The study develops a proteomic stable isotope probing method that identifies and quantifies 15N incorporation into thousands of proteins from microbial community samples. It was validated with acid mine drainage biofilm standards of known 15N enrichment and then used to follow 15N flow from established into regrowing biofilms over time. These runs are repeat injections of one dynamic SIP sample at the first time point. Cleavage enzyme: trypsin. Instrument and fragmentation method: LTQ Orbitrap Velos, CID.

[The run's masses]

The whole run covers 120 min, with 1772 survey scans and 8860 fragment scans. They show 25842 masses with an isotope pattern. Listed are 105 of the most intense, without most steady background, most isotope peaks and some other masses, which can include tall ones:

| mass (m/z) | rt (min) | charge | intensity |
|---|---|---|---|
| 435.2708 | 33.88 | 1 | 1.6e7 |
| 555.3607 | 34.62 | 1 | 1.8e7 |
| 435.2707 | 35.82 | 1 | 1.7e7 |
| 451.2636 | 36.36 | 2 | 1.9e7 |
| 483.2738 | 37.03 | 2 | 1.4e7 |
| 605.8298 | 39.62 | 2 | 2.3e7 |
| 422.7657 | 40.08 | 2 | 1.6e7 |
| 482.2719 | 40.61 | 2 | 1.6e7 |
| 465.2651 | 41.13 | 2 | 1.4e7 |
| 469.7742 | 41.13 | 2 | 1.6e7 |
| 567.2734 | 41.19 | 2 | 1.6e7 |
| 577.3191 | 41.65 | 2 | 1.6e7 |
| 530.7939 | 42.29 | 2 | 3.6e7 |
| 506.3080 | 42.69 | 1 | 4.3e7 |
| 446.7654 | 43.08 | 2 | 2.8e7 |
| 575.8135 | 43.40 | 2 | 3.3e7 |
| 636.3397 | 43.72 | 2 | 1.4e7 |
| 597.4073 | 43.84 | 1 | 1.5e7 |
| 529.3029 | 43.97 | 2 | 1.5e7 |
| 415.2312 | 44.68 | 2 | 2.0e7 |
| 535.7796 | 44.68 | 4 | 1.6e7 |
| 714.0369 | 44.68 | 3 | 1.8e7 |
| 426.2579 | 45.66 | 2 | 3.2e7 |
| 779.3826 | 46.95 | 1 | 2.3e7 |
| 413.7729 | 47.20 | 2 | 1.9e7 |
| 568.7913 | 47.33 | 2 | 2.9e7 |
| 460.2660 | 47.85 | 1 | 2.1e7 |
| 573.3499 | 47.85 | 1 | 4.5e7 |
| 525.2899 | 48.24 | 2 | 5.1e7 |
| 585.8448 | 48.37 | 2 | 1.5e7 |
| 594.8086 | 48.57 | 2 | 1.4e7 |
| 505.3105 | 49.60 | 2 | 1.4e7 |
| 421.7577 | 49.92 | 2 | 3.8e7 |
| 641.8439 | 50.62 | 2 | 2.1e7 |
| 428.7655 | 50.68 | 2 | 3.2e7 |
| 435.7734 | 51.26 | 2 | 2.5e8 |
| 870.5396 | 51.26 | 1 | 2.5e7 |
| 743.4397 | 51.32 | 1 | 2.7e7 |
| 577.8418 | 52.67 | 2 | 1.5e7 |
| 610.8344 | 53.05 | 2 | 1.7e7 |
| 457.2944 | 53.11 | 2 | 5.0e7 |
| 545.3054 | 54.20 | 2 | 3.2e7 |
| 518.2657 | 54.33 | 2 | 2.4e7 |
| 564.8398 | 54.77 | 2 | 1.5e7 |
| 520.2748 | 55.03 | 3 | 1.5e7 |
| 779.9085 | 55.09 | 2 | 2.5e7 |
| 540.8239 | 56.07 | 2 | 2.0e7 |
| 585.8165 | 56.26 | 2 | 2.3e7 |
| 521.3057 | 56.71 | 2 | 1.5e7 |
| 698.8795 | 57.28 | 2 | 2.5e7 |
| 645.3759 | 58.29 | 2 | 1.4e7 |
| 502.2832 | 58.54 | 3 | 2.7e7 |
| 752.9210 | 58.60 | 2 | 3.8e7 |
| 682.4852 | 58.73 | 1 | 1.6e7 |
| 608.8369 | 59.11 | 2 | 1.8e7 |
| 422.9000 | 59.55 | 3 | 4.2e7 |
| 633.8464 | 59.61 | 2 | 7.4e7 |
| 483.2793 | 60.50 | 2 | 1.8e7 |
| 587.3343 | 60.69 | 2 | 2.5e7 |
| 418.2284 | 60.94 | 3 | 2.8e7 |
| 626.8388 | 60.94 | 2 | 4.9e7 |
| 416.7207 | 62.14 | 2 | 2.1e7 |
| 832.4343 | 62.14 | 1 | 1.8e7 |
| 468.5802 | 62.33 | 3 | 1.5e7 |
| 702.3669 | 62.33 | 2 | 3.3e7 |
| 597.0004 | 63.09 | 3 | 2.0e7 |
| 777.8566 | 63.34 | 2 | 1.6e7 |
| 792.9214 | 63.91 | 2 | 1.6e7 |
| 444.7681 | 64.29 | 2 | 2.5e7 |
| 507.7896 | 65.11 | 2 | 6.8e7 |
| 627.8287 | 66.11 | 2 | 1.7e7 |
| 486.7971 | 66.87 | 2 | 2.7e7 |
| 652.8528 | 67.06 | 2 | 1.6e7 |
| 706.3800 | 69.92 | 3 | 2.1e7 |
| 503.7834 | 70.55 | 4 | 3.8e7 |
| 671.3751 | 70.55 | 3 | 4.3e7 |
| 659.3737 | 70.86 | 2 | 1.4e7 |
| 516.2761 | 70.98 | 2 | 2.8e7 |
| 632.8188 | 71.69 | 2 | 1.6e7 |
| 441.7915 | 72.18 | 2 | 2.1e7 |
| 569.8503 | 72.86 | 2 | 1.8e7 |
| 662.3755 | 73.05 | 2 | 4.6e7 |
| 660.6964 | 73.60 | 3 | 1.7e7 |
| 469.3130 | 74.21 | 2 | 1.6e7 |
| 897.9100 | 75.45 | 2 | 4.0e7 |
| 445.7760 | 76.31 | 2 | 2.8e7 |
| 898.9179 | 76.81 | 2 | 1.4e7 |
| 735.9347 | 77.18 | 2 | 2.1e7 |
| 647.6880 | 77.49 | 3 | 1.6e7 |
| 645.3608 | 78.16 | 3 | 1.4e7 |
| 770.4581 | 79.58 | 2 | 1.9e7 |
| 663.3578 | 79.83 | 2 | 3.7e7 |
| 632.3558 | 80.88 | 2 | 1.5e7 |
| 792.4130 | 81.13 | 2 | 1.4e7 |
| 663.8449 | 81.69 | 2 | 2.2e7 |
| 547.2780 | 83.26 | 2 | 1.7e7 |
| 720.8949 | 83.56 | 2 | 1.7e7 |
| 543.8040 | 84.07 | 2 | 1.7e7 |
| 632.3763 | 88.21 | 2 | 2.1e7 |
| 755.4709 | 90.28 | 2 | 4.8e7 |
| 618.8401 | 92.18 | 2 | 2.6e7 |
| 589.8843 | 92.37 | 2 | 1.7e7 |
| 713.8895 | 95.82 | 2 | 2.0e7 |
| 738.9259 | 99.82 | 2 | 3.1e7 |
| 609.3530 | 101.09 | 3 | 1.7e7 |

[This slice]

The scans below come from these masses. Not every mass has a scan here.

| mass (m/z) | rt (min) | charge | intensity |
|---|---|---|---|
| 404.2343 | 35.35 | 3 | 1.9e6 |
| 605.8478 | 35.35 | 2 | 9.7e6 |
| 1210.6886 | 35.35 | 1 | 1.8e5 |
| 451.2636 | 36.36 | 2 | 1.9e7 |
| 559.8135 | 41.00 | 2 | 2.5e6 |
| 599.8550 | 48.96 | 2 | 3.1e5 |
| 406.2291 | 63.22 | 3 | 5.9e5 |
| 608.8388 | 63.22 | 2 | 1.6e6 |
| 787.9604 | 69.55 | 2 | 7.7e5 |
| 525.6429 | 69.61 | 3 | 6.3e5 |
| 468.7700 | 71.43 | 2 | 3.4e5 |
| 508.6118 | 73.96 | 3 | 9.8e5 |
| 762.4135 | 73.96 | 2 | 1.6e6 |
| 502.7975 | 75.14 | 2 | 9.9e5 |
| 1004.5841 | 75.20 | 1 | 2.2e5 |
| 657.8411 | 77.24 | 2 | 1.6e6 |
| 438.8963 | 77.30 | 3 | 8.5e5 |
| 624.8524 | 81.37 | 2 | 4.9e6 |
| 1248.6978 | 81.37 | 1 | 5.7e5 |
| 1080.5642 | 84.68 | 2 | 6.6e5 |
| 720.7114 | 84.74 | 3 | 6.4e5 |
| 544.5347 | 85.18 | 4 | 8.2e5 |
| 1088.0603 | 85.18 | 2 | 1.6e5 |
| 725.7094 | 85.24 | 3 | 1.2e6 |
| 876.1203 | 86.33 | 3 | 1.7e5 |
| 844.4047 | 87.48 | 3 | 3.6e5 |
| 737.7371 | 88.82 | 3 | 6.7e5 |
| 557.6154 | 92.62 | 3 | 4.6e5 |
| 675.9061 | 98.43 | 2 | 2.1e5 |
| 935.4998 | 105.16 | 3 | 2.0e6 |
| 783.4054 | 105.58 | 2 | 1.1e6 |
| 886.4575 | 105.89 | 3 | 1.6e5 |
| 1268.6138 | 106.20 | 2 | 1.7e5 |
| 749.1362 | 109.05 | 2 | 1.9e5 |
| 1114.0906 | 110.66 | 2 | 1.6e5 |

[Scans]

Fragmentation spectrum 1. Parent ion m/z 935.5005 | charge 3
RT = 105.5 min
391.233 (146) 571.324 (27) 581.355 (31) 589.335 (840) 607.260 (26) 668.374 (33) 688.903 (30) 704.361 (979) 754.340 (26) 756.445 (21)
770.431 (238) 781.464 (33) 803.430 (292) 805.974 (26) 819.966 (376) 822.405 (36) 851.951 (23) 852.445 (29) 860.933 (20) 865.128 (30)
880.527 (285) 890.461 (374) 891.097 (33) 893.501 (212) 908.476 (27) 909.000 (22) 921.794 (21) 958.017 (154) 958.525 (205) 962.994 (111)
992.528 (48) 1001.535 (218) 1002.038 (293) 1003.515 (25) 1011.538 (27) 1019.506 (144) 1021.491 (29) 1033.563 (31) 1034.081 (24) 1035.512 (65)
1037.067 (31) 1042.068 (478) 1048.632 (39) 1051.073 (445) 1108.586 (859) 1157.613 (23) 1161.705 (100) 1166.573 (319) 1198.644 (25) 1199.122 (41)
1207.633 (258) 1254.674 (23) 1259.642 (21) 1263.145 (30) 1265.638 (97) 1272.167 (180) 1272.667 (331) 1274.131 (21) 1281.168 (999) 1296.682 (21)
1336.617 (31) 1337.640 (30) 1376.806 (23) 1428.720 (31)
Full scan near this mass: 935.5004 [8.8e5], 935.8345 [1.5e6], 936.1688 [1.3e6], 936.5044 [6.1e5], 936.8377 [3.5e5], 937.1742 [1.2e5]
Best match: unassigned

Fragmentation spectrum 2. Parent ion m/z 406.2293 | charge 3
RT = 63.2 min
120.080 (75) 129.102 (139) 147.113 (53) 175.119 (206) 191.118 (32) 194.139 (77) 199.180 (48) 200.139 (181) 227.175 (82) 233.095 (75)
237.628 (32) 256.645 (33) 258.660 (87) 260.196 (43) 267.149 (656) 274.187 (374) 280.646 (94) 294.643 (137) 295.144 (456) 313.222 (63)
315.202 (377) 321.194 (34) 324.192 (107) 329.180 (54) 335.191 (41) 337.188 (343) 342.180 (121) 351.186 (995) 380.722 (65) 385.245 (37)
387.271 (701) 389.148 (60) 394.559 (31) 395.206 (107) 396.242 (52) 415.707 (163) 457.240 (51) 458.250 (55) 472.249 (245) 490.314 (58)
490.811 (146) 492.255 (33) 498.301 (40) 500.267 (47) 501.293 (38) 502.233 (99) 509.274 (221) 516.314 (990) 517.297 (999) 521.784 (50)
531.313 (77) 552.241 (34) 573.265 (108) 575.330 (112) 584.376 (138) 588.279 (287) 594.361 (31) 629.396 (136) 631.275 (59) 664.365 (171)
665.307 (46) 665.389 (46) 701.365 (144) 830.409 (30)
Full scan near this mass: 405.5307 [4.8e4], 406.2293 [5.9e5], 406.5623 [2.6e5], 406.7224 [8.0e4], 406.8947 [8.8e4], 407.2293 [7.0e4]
Best match: AKAGEMLELVR - confident
Peaks accounted for: 175.119 is y1, 194.139 is y3(2+), 200.139 is b2, 258.660 is y4(2+), 274.187 is y2, 294.643 is b6(2+), 315.202 is y5(2+), 342.180 is b7-18(2+), 351.186 is b7(2+), 380.722 is y6(2+), 387.271 is y3, 389.148 is AGEM internal, 415.707 is b8(2+), 457.240 is b5, 472.249 is b9(2+), 498.301 is y4-18, 500.267 is y9-18(2+), 509.274 is y9(2+), 516.314 is y4, 521.784 is b10(2+), 588.279 is b6, 629.396 is y5, 701.365 is b7, 830.409 is b8

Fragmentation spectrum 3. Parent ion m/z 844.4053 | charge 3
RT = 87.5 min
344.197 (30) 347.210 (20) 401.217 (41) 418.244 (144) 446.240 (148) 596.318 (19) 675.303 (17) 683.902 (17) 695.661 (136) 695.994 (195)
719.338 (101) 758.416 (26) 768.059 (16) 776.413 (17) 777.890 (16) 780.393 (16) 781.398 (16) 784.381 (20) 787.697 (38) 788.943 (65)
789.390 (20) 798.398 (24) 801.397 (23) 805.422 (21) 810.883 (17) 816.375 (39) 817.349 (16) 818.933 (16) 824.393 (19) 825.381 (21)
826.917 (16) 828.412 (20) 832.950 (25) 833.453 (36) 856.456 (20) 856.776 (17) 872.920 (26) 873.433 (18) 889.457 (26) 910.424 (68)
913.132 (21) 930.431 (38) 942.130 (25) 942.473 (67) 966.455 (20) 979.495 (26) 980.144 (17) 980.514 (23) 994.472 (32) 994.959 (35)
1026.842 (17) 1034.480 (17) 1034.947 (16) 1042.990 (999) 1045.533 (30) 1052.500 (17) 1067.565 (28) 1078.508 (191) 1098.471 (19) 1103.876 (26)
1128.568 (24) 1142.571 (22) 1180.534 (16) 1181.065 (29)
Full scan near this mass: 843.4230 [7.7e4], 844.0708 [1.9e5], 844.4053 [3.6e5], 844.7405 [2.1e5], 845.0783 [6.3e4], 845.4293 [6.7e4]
Best match: no peptide assigned

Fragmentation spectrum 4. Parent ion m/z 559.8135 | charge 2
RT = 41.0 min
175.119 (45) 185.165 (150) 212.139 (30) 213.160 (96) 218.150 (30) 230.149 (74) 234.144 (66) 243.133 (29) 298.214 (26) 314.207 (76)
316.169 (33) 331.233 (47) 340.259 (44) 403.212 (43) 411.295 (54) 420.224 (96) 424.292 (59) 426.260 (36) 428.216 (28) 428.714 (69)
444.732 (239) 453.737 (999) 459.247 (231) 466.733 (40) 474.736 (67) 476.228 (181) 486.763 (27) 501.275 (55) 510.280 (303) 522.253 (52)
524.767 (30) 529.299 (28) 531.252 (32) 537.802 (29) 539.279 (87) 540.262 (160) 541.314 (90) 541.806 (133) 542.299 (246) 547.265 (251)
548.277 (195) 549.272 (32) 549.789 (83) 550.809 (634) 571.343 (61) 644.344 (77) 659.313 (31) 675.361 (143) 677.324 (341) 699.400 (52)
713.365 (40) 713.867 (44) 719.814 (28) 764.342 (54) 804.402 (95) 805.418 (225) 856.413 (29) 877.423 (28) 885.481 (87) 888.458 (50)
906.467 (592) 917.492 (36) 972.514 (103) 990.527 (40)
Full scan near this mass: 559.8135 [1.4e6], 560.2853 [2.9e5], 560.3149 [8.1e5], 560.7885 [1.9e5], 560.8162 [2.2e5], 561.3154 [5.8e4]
Best match: VLTKEQWSK - confident
Peaks accounted for: 185.165 is a2, 212.139 is TK-18 internal, 213.160 is b2, 230.149 is TK internal, 234.144 is y2, 314.207 is b3, 403.212 is y6(2+), 420.224 is y3, 424.292 is b4-18, 444.732 is y7-18(2+), 453.737 is y7(2+), 486.763 is b8(2+), 501.275 is y8-18(2+), 510.280 is y8(2+), 531.252 is y4-17, 548.277 is y4, 550.809 is prec-18(2+), 571.343 is b5, 659.313 is y5-18, 677.324 is y5, 699.400 is b6, 805.418 is y6, 885.481 is b7, 888.458 is y7-18, 906.467 is y7, 972.514 is b8

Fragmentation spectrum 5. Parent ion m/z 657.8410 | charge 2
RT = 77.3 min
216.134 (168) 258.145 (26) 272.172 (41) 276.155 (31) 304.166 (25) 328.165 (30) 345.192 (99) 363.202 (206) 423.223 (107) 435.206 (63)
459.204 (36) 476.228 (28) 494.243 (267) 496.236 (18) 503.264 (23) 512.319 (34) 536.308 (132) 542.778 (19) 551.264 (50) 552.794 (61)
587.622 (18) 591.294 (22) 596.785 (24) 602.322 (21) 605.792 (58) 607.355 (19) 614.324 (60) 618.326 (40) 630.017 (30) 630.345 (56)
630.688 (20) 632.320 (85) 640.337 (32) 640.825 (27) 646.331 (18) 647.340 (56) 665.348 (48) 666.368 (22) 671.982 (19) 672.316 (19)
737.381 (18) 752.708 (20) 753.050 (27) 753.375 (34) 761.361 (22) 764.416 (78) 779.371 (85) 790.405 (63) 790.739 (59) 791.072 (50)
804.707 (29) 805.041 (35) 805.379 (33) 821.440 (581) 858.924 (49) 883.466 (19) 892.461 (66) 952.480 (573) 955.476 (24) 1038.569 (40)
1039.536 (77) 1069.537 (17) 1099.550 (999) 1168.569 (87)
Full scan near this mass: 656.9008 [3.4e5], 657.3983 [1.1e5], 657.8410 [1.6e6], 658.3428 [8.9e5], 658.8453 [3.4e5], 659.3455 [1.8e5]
Best match: SKFMGVELFQ(+0.98)K - confident
Peaks accounted for: 216.134 is b2, 258.145 is y2-18, 276.155 is y2, 345.192 is b3-18, 363.202 is b3, 423.223 is y3, 435.206 is FMGV internal, 476.228 is b4-18, 494.243 is b4, 536.308 is y4, 551.264 is b5, 614.324 is y10(2+), 632.320 is b6-18, 647.340 is y5-18, 665.348 is y5, 761.361 is b7-18, 764.416 is y6, 779.371 is b7, 821.440 is y7, 892.461 is b8, 952.480 is y8, 1039.536 is b9, 1099.550 is y9, 1168.569 is b10

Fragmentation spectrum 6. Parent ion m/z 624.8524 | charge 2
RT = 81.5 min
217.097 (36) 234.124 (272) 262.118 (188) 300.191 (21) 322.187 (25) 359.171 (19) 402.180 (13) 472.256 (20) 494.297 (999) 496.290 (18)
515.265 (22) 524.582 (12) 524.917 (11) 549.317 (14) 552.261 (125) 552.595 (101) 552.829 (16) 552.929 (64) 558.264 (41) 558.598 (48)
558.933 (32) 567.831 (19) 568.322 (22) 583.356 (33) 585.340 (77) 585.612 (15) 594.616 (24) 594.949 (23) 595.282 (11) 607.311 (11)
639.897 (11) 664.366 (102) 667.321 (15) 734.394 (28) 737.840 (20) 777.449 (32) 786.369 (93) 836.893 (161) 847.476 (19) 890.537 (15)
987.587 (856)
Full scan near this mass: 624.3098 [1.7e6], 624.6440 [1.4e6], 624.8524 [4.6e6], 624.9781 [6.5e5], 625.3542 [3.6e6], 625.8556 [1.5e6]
Best match: NFPIIPISGYK - confident
Peaks accounted for: 234.124 is a2, 262.118 is b2, 359.171 is b3, 472.256 is b4, 494.297 is y9(2+), 567.831 is y10(2+), 585.340 is b5, 664.366 is y6, 777.449 is y7, 890.537 is y8, 987.587 is y9

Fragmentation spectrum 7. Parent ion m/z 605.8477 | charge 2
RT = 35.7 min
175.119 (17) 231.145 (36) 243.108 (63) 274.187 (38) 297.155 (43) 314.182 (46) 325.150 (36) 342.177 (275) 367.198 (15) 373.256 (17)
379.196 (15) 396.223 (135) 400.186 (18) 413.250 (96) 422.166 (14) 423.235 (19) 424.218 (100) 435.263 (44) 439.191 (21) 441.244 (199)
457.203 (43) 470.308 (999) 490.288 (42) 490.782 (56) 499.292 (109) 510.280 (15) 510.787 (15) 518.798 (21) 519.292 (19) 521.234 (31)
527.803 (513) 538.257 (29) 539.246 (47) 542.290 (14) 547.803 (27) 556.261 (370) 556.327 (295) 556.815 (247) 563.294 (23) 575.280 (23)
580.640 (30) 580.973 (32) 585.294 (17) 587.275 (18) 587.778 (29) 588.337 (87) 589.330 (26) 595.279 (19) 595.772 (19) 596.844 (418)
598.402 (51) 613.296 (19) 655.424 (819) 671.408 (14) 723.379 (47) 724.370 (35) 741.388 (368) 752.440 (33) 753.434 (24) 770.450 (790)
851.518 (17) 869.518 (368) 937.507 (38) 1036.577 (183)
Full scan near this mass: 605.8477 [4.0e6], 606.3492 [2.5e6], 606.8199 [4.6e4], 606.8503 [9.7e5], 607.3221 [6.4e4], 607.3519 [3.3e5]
Best match: VGGQVDGKPVVR - confident
Peaks accounted for: 175.119 is y1, 243.108 is GGQ internal, 274.187 is y2, 314.182 is a4, 325.150 is b4-17, 342.177 is b4, 373.256 is y3, 413.250 is a5, 423.235 is b5-18, 424.218 is b5-17, 435.263 is y8(2+), 441.244 is b5, 470.308 is y4, 490.288 is y9-18(2+), 490.782 is y9-17(2+), 499.292 is y9(2+), 510.280 is b11-17(2+), 510.787 is b11-17(2+) M+1, 519.292 is y10-17(2+), 527.803 is y10(2+), 538.257 is b6-18, 539.246 is b6-17, 547.803 is y11-17(2+), 585.294 is a7, 595.279 is b7-18, 596.844 is prec-18(2+), 598.402 is y5, 613.296 is b7, 655.424 is y6, 723.379 is b8-18, 741.388 is b8, 752.440 is y7-18, 770.450 is y7, 869.518 is y8, 937.507 is b10, 1036.577 is b11

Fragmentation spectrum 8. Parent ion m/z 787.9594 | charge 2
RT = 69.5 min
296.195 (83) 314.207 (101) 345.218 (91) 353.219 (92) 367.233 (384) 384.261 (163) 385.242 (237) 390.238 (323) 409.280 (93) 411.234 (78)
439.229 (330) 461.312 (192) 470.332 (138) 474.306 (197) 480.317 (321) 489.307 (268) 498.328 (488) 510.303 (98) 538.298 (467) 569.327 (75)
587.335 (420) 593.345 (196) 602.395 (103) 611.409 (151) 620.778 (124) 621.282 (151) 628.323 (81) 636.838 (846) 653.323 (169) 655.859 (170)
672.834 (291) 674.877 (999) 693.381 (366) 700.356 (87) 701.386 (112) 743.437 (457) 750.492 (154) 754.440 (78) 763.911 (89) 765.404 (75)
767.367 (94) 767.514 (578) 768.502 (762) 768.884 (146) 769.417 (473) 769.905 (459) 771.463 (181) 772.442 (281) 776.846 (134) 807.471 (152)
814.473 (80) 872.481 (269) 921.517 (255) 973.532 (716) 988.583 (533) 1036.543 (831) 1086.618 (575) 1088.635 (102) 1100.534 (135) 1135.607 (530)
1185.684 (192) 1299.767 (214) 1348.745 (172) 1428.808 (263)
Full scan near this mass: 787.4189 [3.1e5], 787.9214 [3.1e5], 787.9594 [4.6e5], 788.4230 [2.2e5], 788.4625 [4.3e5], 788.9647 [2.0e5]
Best match: LIYVLTERPTIEK - confident
Peaks accounted for: 296.195 is VLT-18 internal, 314.207 is VLT internal, 390.238 is b3, 461.312 is a4, 489.307 is b4, 569.327 is y5-18, 587.335 is y5, 593.345 is y10(2+), 602.395 is b5, 674.877 is y11(2+), 743.437 is y6, 814.473 is b7-18, 872.481 is y7, 973.532 is y8, 988.583 is b8, 1086.618 is y9, 1185.684 is y10, 1299.767 is b11, 1348.745 is y11, 1428.808 is b12

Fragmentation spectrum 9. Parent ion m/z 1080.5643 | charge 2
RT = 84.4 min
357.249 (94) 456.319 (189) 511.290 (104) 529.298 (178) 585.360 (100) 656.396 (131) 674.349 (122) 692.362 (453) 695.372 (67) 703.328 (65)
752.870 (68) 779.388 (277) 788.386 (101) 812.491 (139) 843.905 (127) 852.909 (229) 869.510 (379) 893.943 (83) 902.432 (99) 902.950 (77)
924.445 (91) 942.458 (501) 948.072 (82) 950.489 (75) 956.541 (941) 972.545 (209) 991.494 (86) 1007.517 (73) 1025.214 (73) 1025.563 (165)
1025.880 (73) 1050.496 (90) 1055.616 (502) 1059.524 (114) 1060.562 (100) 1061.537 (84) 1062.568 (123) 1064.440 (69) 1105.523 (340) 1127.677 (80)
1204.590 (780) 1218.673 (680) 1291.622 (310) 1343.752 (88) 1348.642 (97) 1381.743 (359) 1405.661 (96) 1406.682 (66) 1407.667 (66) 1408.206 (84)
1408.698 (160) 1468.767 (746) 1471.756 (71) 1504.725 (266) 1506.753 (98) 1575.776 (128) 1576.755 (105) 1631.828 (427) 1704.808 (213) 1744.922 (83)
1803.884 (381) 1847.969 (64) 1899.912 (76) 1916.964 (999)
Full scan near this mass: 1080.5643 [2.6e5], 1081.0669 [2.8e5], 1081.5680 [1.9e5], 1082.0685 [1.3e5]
Best match: KGETLYSYYVSGGVAEVLPK - confident
Peaks accounted for: 357.249 is y3, 456.319 is y4, 511.290 is b5-18, 529.298 is b5, 585.360 is y5, 656.396 is y6, 674.349 is b6-18, 692.362 is b6, 703.328 is b13(2+), 752.870 is b14(2+), 779.388 is b7, 788.386 is b15(2+), 812.491 is y8, 843.905 is b16-18(2+), 852.909 is b16(2+), 869.510 is y9, 924.445 is b8-18, 942.458 is b8, 956.541 is y10, 1007.517 is b19(2+), 1055.616 is y11, 1105.523 is b9, 1204.590 is b10, 1218.673 is y12, 1291.622 is b11, 1348.642 is b12, 1381.743 is y13, 1405.661 is b13, 1468.767 is y14, 1504.725 is b14, 1575.776 is b15, 1631.828 is y15, 1704.808 is b16, 1744.922 is y16, 1803.884 is b17, 1916.964 is b18

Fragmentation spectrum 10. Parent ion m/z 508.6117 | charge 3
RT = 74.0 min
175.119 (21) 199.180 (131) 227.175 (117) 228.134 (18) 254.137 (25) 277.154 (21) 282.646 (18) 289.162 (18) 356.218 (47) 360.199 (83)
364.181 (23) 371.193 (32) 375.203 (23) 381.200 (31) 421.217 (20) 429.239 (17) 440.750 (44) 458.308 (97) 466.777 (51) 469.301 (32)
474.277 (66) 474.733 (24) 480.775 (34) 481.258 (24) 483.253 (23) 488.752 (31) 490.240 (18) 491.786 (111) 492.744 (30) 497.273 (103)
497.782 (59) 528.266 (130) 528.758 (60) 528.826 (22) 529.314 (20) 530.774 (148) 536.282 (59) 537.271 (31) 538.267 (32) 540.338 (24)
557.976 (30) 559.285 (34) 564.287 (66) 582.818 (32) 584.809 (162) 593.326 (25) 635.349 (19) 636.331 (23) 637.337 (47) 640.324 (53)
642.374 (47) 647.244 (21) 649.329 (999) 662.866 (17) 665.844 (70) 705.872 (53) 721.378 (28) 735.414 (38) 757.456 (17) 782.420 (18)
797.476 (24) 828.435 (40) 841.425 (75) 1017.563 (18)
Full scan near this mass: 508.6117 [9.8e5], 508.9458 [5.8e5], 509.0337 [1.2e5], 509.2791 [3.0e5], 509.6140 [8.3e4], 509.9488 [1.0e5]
Best match: LLELAKEYGFANR - confident
Peaks accounted for: 175.119 is y1, 199.180 is a2, 227.175 is b2, 254.137 is y4(2+), 282.646 is y5(2+), 289.162 is y2, 356.218 is b3, 360.199 is y3, 364.181 is y6(2+), 469.301 is b4, 480.775 is b8(2+), 490.240 is y4-17, 492.744 is y8(2+), 528.266 is y9(2+), 540.338 is b5, 564.287 is y5, 582.818 is b10(2+), 584.809 is y10(2+), 640.324 is y11-18(2+), 649.329 is y11(2+), 705.872 is y12(2+), 797.476 is b7, 1017.563 is b9

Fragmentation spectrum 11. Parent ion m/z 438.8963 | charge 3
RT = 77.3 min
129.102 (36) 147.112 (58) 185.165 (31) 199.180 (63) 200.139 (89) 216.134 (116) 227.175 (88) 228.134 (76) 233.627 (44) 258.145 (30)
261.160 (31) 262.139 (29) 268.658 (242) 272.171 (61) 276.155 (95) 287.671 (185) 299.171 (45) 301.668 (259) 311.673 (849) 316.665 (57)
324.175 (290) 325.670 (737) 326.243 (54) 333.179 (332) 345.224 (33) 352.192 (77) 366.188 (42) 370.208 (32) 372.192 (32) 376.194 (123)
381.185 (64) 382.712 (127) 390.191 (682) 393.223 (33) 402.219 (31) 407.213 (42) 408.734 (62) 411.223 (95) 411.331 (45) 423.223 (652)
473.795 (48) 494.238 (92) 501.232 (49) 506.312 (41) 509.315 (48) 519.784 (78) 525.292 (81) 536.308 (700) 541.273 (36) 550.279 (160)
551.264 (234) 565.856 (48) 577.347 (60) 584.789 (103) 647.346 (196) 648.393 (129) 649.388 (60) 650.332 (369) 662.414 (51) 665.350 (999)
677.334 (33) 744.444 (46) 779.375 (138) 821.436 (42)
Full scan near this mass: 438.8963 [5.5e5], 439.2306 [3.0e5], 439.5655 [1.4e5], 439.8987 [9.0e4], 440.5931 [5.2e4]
Same neutral mass as scan 5, in a different charge state and at about the same time. The peaks in common include that scan's b4, b5, b7, y2, y3, y4, y5 and y7.
Best match: SKFMGVELFQ(+0.98)K - confident
Peaks accounted for: 129.102 is y1-18, 147.112 is y1, 216.134 is b2, 258.145 is y2-18, 261.160 is LF internal, 268.658 is y4(2+), 276.155 is y2, 316.665 is b6-18(2+), 324.175 is y5-18(2+), 325.670 is b6(2+), 333.179 is y5(2+), 381.185 is b7-18(2+), 382.712 is y6(2+), 390.191 is b7(2+), 402.219 is y7-18(2+), 407.213 is KFM internal, 411.223 is y7(2+), 423.223 is y3, 494.238 is b4, 536.308 is y4, 541.273 is y9-18(2+), 550.279 is y9(2+), 551.264 is b5, 584.789 is b10(2+), 647.346 is y5-18, 650.332 is b6, 665.350 is y5, 779.375 is b7, 821.436 is y7

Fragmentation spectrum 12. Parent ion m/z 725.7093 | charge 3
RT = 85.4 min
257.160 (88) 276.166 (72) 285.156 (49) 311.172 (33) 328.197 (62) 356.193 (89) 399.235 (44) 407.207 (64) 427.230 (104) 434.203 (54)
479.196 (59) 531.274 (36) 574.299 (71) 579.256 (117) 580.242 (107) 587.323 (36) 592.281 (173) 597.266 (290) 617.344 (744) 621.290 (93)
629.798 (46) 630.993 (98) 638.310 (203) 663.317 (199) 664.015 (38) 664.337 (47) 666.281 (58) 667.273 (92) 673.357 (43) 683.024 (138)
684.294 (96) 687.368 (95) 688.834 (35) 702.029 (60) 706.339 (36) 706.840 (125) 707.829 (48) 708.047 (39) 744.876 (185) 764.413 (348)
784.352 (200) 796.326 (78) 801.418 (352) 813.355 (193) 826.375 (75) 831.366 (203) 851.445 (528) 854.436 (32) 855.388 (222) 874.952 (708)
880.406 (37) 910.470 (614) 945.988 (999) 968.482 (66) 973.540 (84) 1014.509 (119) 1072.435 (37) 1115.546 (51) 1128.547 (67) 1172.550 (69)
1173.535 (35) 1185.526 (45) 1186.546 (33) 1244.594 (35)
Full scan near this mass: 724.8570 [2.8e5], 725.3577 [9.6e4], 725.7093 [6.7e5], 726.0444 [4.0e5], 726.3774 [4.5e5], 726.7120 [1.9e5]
Best match: AGGVAAFIDAEHALDVTYAKR - probable
Peaks accounted for: 257.160 is a4, 285.156 is b4, 311.172 is y5-17(2+), 328.197 is a5, 356.193 is b5, 399.235 is a6, 427.230 is b6, 574.299 is b7, 587.323 is y10(2+), 664.015 is y18(3+), 683.024 is y19(3+), 687.368 is y12(2+), 702.029 is y20(3+), 744.876 is y13(2+), 801.418 is y14(2+), 874.952 is y15(2+), 910.470 is y16(2+), 945.988 is y17(2+)

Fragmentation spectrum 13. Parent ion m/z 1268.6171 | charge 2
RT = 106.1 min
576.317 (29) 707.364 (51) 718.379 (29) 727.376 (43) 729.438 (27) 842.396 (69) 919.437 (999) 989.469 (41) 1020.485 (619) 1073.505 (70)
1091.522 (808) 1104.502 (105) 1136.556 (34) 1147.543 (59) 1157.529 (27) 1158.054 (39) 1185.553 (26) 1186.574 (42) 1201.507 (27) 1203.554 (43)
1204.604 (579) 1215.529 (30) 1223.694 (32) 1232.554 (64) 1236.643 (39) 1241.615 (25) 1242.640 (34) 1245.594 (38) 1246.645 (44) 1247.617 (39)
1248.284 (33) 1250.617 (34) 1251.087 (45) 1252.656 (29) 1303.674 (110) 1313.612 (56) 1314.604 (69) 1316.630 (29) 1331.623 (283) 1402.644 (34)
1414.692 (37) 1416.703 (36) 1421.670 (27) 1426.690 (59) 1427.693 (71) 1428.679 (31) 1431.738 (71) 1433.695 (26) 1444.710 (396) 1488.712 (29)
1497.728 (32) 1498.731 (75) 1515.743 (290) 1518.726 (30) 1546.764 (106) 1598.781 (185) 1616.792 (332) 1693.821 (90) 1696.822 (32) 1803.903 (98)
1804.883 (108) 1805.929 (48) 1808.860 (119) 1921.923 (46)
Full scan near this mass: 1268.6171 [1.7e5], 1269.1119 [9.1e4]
Best match: IQEGWLDFDQVIATPDMMAAVGK picked at isotope +1 - confident
Peaks accounted for: 576.317 is y6, 707.364 is y7, 727.376 is b6, 842.396 is b7, 919.437 is y9, 989.469 is b8, 1020.485 is y10, 1073.505 is y11-18, 1091.522 is y11, 1104.502 is b9, 1147.543 is y21(2+), 1204.604 is y12, 1215.529 is b10-17, 1232.554 is b10, 1303.674 is y13, 1313.612 is b11-18, 1314.604 is b11-17, 1331.623 is b11, 1414.692 is y14-17, 1426.690 is b12-18, 1427.693 is b12-17, 1431.738 is y14, 1444.710 is b12, 1497.728 is b13-18, 1498.731 is b13-17, 1515.743 is b13, 1546.764 is y15, 1598.781 is b14-18, 1616.792 is b14, 1693.821 is y16, 1696.822 is b15-17, 1808.860 is y17, 1921.923 is y18

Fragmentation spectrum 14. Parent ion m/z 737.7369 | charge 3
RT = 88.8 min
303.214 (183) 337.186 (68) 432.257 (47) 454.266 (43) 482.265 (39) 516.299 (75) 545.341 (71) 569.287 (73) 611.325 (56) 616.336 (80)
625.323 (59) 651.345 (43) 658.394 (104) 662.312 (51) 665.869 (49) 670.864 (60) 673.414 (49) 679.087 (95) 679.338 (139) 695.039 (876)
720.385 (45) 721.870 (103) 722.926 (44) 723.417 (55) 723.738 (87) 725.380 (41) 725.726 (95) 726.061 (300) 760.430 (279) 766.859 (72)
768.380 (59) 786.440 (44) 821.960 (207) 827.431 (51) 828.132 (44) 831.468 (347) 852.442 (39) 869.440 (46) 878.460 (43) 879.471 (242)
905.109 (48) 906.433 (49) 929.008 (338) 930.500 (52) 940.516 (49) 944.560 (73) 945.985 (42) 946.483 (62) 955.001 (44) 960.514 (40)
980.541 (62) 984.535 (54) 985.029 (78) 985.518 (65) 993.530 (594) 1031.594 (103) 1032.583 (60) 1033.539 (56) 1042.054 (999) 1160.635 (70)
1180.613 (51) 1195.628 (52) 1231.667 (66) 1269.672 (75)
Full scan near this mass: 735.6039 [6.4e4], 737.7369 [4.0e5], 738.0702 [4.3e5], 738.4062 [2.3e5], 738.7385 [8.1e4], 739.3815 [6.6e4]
Best match: KPEVDAQLVAESIASQLEKR - confident
Peaks accounted for: 303.214 is y2, 337.186 is b3-18, 432.257 is y3, 454.266 is b4, 482.265 is b9-17(2+), 516.299 is y9(2+), 545.341 is y4, 569.287 is b5, 616.336 is y11(2+), 625.323 is b12-18(2+), 665.869 is y12(2+), 695.039 is y19(3+), 760.430 is y6, 786.440 is y14(2+), 821.960 is y15(2+), 831.468 is y7, 879.471 is y16(2+), 929.008 is y17(2+), 944.560 is y8, 945.985 is b18-18(2+), 946.483 is b18-17(2+), 955.001 is b18(2+), 980.541 is b9, 993.530 is y18(2+), 1031.594 is y9, 1033.539 is y19-17(2+), 1042.054 is y19(2+), 1160.635 is y10, 1180.613 is b11, 1231.667 is y11

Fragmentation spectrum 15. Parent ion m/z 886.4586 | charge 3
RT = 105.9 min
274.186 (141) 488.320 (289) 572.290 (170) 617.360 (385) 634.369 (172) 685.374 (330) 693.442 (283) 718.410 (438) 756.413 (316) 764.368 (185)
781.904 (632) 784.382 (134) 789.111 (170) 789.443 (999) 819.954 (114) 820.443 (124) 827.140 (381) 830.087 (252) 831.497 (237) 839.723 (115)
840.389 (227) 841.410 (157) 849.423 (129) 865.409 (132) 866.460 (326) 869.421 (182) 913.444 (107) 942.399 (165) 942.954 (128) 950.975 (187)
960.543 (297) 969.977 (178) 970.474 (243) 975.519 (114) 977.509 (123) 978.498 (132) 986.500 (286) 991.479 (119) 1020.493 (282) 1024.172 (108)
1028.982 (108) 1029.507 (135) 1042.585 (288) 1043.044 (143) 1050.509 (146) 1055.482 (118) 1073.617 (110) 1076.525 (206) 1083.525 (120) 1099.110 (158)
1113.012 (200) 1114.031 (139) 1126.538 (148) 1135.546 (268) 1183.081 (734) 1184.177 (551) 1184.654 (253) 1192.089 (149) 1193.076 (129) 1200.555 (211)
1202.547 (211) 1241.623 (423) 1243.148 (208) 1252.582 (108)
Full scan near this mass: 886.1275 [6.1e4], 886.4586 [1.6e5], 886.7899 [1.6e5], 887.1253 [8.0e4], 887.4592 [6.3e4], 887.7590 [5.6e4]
Best match: TEDLLIAQPDTGEQ(+0.98)ALEITETLVR picked at isotope +1 - probable
Peaks accounted for: 274.186 is y2, 488.320 is y4, 572.290 is b5, 617.360 is y5, 685.374 is b6, 718.410 is y6, 756.413 is b7, 831.497 is y7, 866.460 is b8-18, 950.975 is y17(2+), 960.543 is y8, 986.500 is y18(2+), 1043.044 is y19(2+), 1073.617 is y9

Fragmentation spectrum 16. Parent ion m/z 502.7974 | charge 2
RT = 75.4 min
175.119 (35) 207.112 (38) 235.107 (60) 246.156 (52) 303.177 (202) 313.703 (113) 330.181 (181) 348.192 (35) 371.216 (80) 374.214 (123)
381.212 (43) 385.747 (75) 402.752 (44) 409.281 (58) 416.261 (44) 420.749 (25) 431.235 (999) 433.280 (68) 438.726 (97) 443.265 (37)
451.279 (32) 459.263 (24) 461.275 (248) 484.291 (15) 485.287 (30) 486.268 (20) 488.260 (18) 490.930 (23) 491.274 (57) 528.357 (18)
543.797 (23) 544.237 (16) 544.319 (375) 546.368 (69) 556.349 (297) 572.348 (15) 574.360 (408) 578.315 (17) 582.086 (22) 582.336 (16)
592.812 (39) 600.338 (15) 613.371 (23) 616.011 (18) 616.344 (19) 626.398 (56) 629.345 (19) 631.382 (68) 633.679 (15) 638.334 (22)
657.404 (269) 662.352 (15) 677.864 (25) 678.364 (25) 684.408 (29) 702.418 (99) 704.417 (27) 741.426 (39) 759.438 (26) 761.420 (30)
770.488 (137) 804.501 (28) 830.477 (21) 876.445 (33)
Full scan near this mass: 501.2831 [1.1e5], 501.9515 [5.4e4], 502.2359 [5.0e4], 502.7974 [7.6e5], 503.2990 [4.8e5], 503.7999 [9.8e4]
Best match: FSILLGAGAR - confident
Peaks accounted for: 175.119 is y1, 207.112 is a2, 235.107 is b2, 246.156 is y2, 303.177 is y3, 330.181 is b3-18, 348.192 is b3, 374.214 is y4, 385.747 is y8(2+), 420.749 is y9-17(2+), 431.235 is y5, 433.280 is a4, 443.265 is b4-18, 461.275 is b4, 544.319 is y6, 546.368 is a5, 556.349 is b5-18, 574.360 is b5, 613.371 is b6-18, 631.382 is b6, 657.404 is y7, 684.408 is b7-18, 702.418 is b7, 741.426 is b8-18, 759.438 is b8, 770.488 is y8, 830.477 is b9

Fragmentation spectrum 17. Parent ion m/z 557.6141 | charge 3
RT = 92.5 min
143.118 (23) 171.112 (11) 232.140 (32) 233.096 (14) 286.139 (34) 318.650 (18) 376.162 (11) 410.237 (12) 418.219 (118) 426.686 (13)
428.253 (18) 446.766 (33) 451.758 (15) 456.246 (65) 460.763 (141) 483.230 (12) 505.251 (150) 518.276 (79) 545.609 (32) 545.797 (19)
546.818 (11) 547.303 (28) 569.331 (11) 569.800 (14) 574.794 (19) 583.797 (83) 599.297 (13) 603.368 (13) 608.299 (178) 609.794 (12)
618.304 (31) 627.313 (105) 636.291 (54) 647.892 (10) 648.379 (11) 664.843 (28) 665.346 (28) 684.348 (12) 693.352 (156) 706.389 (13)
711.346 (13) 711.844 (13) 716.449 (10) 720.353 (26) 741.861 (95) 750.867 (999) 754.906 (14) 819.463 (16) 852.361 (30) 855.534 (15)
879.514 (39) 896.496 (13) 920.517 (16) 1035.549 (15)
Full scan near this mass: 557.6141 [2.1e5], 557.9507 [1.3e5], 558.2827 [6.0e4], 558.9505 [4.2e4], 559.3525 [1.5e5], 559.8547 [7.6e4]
Best match: no peptide assigned

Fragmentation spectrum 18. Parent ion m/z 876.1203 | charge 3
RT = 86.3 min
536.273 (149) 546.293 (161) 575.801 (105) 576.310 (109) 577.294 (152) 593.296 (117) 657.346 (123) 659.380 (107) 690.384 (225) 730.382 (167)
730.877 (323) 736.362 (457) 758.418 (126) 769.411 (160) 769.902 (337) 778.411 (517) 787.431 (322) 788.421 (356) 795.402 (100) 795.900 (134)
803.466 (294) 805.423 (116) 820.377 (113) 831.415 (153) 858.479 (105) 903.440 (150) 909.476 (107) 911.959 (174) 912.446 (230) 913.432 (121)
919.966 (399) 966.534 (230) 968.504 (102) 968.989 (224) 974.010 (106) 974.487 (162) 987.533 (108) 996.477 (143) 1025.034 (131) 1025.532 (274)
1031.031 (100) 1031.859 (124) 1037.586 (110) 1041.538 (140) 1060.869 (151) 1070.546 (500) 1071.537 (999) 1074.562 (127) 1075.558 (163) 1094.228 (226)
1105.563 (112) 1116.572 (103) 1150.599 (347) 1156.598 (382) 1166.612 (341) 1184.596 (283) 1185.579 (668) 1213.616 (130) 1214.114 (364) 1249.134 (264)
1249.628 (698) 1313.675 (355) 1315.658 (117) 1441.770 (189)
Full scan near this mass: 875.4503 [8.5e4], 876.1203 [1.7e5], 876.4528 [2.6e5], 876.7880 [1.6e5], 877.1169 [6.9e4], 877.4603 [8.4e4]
Best match: KADYVILYAEFKNPADQ(+0.98)IELER - confident
Peaks accounted for: 536.273 is y9(2+), 546.293 is y4, 577.294 is b5, 593.296 is y10(2+), 657.346 is b11(2+), 659.380 is y5, 690.384 is b6, 730.877 is y12(2+), 769.411 is b13-18(2+), 769.902 is b13-17(2+), 778.411 is b13(2+), 788.421 is y6, 795.402 is y13(2+), 795.900 is y13(2+) M+1, 803.466 is b7, 903.440 is y7, 912.446 is y15(2+), 919.966 is b16(2+), 966.534 is b8, 968.989 is y16(2+), 974.487 is y8, 1025.532 is y17(2+), 1037.586 is b9, 1071.537 is y9, 1105.563 is b19(2+), 1156.598 is y19(2+), 1166.612 is b10, 1185.579 is y10, 1214.114 is y20(2+), 1249.628 is y21(2+), 1313.675 is b11, 1441.770 is b12

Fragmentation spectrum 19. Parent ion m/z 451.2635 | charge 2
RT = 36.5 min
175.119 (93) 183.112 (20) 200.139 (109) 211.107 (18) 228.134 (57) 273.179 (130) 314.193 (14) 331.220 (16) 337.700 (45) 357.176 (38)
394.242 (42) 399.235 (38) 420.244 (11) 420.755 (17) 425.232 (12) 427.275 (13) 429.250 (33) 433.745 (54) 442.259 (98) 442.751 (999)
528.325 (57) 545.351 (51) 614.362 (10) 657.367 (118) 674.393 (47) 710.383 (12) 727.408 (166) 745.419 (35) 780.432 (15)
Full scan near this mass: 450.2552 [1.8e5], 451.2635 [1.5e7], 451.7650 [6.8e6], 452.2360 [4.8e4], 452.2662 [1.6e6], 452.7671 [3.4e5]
Best match: NLETIRR - likely
Peaks accounted for: 175.119 is y1, 200.139 is a2, 211.107 is b2-17, 228.134 is b2, 273.179 is y4(2+), 314.193 is y2-17, 331.220 is y2, 337.700 is y5(2+), 357.176 is b3, 394.242 is y6(2+), 427.275 is y3-17, 442.259 is prec-18(2+), 442.751 is prec-17(2+), 528.325 is y4-17, 545.351 is y4, 657.367 is y5-17, 674.393 is y5, 710.383 is b6-17, 727.408 is b6

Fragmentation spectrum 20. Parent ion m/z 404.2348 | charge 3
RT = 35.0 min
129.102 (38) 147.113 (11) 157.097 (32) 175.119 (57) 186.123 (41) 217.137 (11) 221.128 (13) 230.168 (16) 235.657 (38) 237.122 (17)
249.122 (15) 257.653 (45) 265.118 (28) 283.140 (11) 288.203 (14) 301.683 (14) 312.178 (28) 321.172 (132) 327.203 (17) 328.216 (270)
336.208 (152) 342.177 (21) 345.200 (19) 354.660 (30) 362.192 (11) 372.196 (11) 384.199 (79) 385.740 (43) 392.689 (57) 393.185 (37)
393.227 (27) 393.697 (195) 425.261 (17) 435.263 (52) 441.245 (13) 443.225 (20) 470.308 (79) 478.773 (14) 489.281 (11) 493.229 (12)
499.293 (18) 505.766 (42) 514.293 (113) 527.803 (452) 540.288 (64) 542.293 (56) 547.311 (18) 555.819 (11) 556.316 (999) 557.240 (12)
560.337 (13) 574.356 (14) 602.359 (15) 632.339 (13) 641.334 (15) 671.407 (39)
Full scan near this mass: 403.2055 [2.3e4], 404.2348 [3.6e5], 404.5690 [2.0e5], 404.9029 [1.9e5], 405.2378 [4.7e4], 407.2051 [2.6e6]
Same neutral mass as scan 7, at another charge. Recurring here: that scan's b4, b5, y1, y4, y8(2+), y9(2+) and y10(2+).
Best match: VGGQVDGKPVVR - confident
Peaks accounted for: 129.102 is a2, 157.097 is b2, 175.119 is y1, 186.123 is a3, 235.657 is y4(2+), 328.216 is y6(2+), 342.177 is b4, 362.192 is b8-18(2+), 435.263 is y8(2+), 441.245 is b5, 470.308 is y4, 499.293 is y9(2+), 527.803 is y10(2+), 547.311 is y11-18(2+), 556.316 is y11(2+)

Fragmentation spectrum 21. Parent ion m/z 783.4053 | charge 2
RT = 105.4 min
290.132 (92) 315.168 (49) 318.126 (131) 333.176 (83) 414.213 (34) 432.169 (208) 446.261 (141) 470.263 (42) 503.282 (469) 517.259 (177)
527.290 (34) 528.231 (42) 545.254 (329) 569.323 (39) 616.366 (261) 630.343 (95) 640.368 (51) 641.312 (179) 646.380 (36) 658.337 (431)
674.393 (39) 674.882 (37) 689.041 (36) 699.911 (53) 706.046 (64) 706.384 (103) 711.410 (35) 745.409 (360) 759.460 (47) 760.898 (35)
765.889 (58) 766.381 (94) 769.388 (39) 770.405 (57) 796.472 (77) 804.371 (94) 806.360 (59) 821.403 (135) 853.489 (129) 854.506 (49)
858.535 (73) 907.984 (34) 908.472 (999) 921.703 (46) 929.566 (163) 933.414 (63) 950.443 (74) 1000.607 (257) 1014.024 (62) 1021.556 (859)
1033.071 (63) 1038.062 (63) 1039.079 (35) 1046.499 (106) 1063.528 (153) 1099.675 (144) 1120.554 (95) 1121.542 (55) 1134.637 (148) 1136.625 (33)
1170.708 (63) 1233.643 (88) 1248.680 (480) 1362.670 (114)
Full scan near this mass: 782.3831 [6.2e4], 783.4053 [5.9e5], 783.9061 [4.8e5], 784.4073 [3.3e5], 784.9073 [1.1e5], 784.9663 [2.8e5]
Best match: WMNILYEIGLEGK - confident
Peaks accounted for: 290.132 is a2, 315.168 is y3-18, 318.126 is b2, 333.176 is y3, 432.169 is b3, 446.261 is y4, 503.282 is y5, 517.259 is a4, 528.231 is b4-17, 545.254 is b4, 616.366 is y6, 630.343 is a5, 641.312 is b5-17, 658.337 is b5, 745.409 is y7, 804.371 is b6-17, 821.403 is b6, 908.472 is y8, 933.414 is b7-17, 950.443 is b7, 1021.556 is y9, 1046.499 is b8-17, 1063.528 is b8, 1120.554 is b9, 1134.637 is y10, 1233.643 is b10, 1248.680 is y11, 1362.670 is b11

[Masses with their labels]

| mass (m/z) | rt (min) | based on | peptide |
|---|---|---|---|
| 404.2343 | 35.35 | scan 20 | VGGQVDGKPVVR |
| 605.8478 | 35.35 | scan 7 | VGGQVDGKPVVR |
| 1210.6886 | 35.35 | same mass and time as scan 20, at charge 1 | VGGQVDGKPVVR |
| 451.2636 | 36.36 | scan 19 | NLETIRR (uncertain) |
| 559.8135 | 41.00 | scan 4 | VLTKEQWSK |
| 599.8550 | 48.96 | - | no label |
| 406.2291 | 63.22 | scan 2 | AKAGEMLELVR |
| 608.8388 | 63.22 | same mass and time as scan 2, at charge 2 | AKAGEMLELVR |
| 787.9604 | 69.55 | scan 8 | LIYVLTERPTIEK |
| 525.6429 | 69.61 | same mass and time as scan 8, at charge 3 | LIYVLTERPTIEK |
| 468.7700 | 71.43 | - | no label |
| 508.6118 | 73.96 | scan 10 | LLELAKEYGFANR |
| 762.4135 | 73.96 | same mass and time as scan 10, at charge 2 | LLELAKEYGFANR |
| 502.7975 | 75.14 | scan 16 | FSILLGAGAR |
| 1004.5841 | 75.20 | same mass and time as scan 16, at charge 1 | FSILLGAGAR |
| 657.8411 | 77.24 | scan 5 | SKFMGVELFQ(+0.98)K |
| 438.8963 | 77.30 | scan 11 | SKFMGVELFQ(+0.98)K |
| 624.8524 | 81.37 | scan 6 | NFPIIPISGYK |
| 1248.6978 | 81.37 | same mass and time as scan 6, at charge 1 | NFPIIPISGYK |
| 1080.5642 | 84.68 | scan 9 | KGETLYSYYVSGGVAEVLPK |
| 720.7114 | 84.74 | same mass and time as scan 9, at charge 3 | KGETLYSYYVSGGVAEVLPK |
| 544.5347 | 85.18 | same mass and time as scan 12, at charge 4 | AGGVAAFIDAEHALDVTYAKR |
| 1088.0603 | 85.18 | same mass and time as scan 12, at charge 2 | AGGVAAFIDAEHALDVTYAKR |
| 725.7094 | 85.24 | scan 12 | AGGVAAFIDAEHALDVTYAKR |
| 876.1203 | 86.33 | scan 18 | KADYVILYAEFKNPADQ(+0.98)IELER |
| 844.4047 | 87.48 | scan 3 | no label |
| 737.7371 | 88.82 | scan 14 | KPEVDAQLVAESIASQLEKR |
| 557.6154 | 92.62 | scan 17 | no label |
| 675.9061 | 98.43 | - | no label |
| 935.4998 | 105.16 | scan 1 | no label |
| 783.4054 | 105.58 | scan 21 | WMNILYEIGLEGK |
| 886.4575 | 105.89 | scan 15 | TEDLLIAQPDTGEQ(+0.98)ALEITETLVR picked at isotope +1 |
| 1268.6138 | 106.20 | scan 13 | IQEGWLDFDQVIATPDMMAAVGK picked at isotope +1 |
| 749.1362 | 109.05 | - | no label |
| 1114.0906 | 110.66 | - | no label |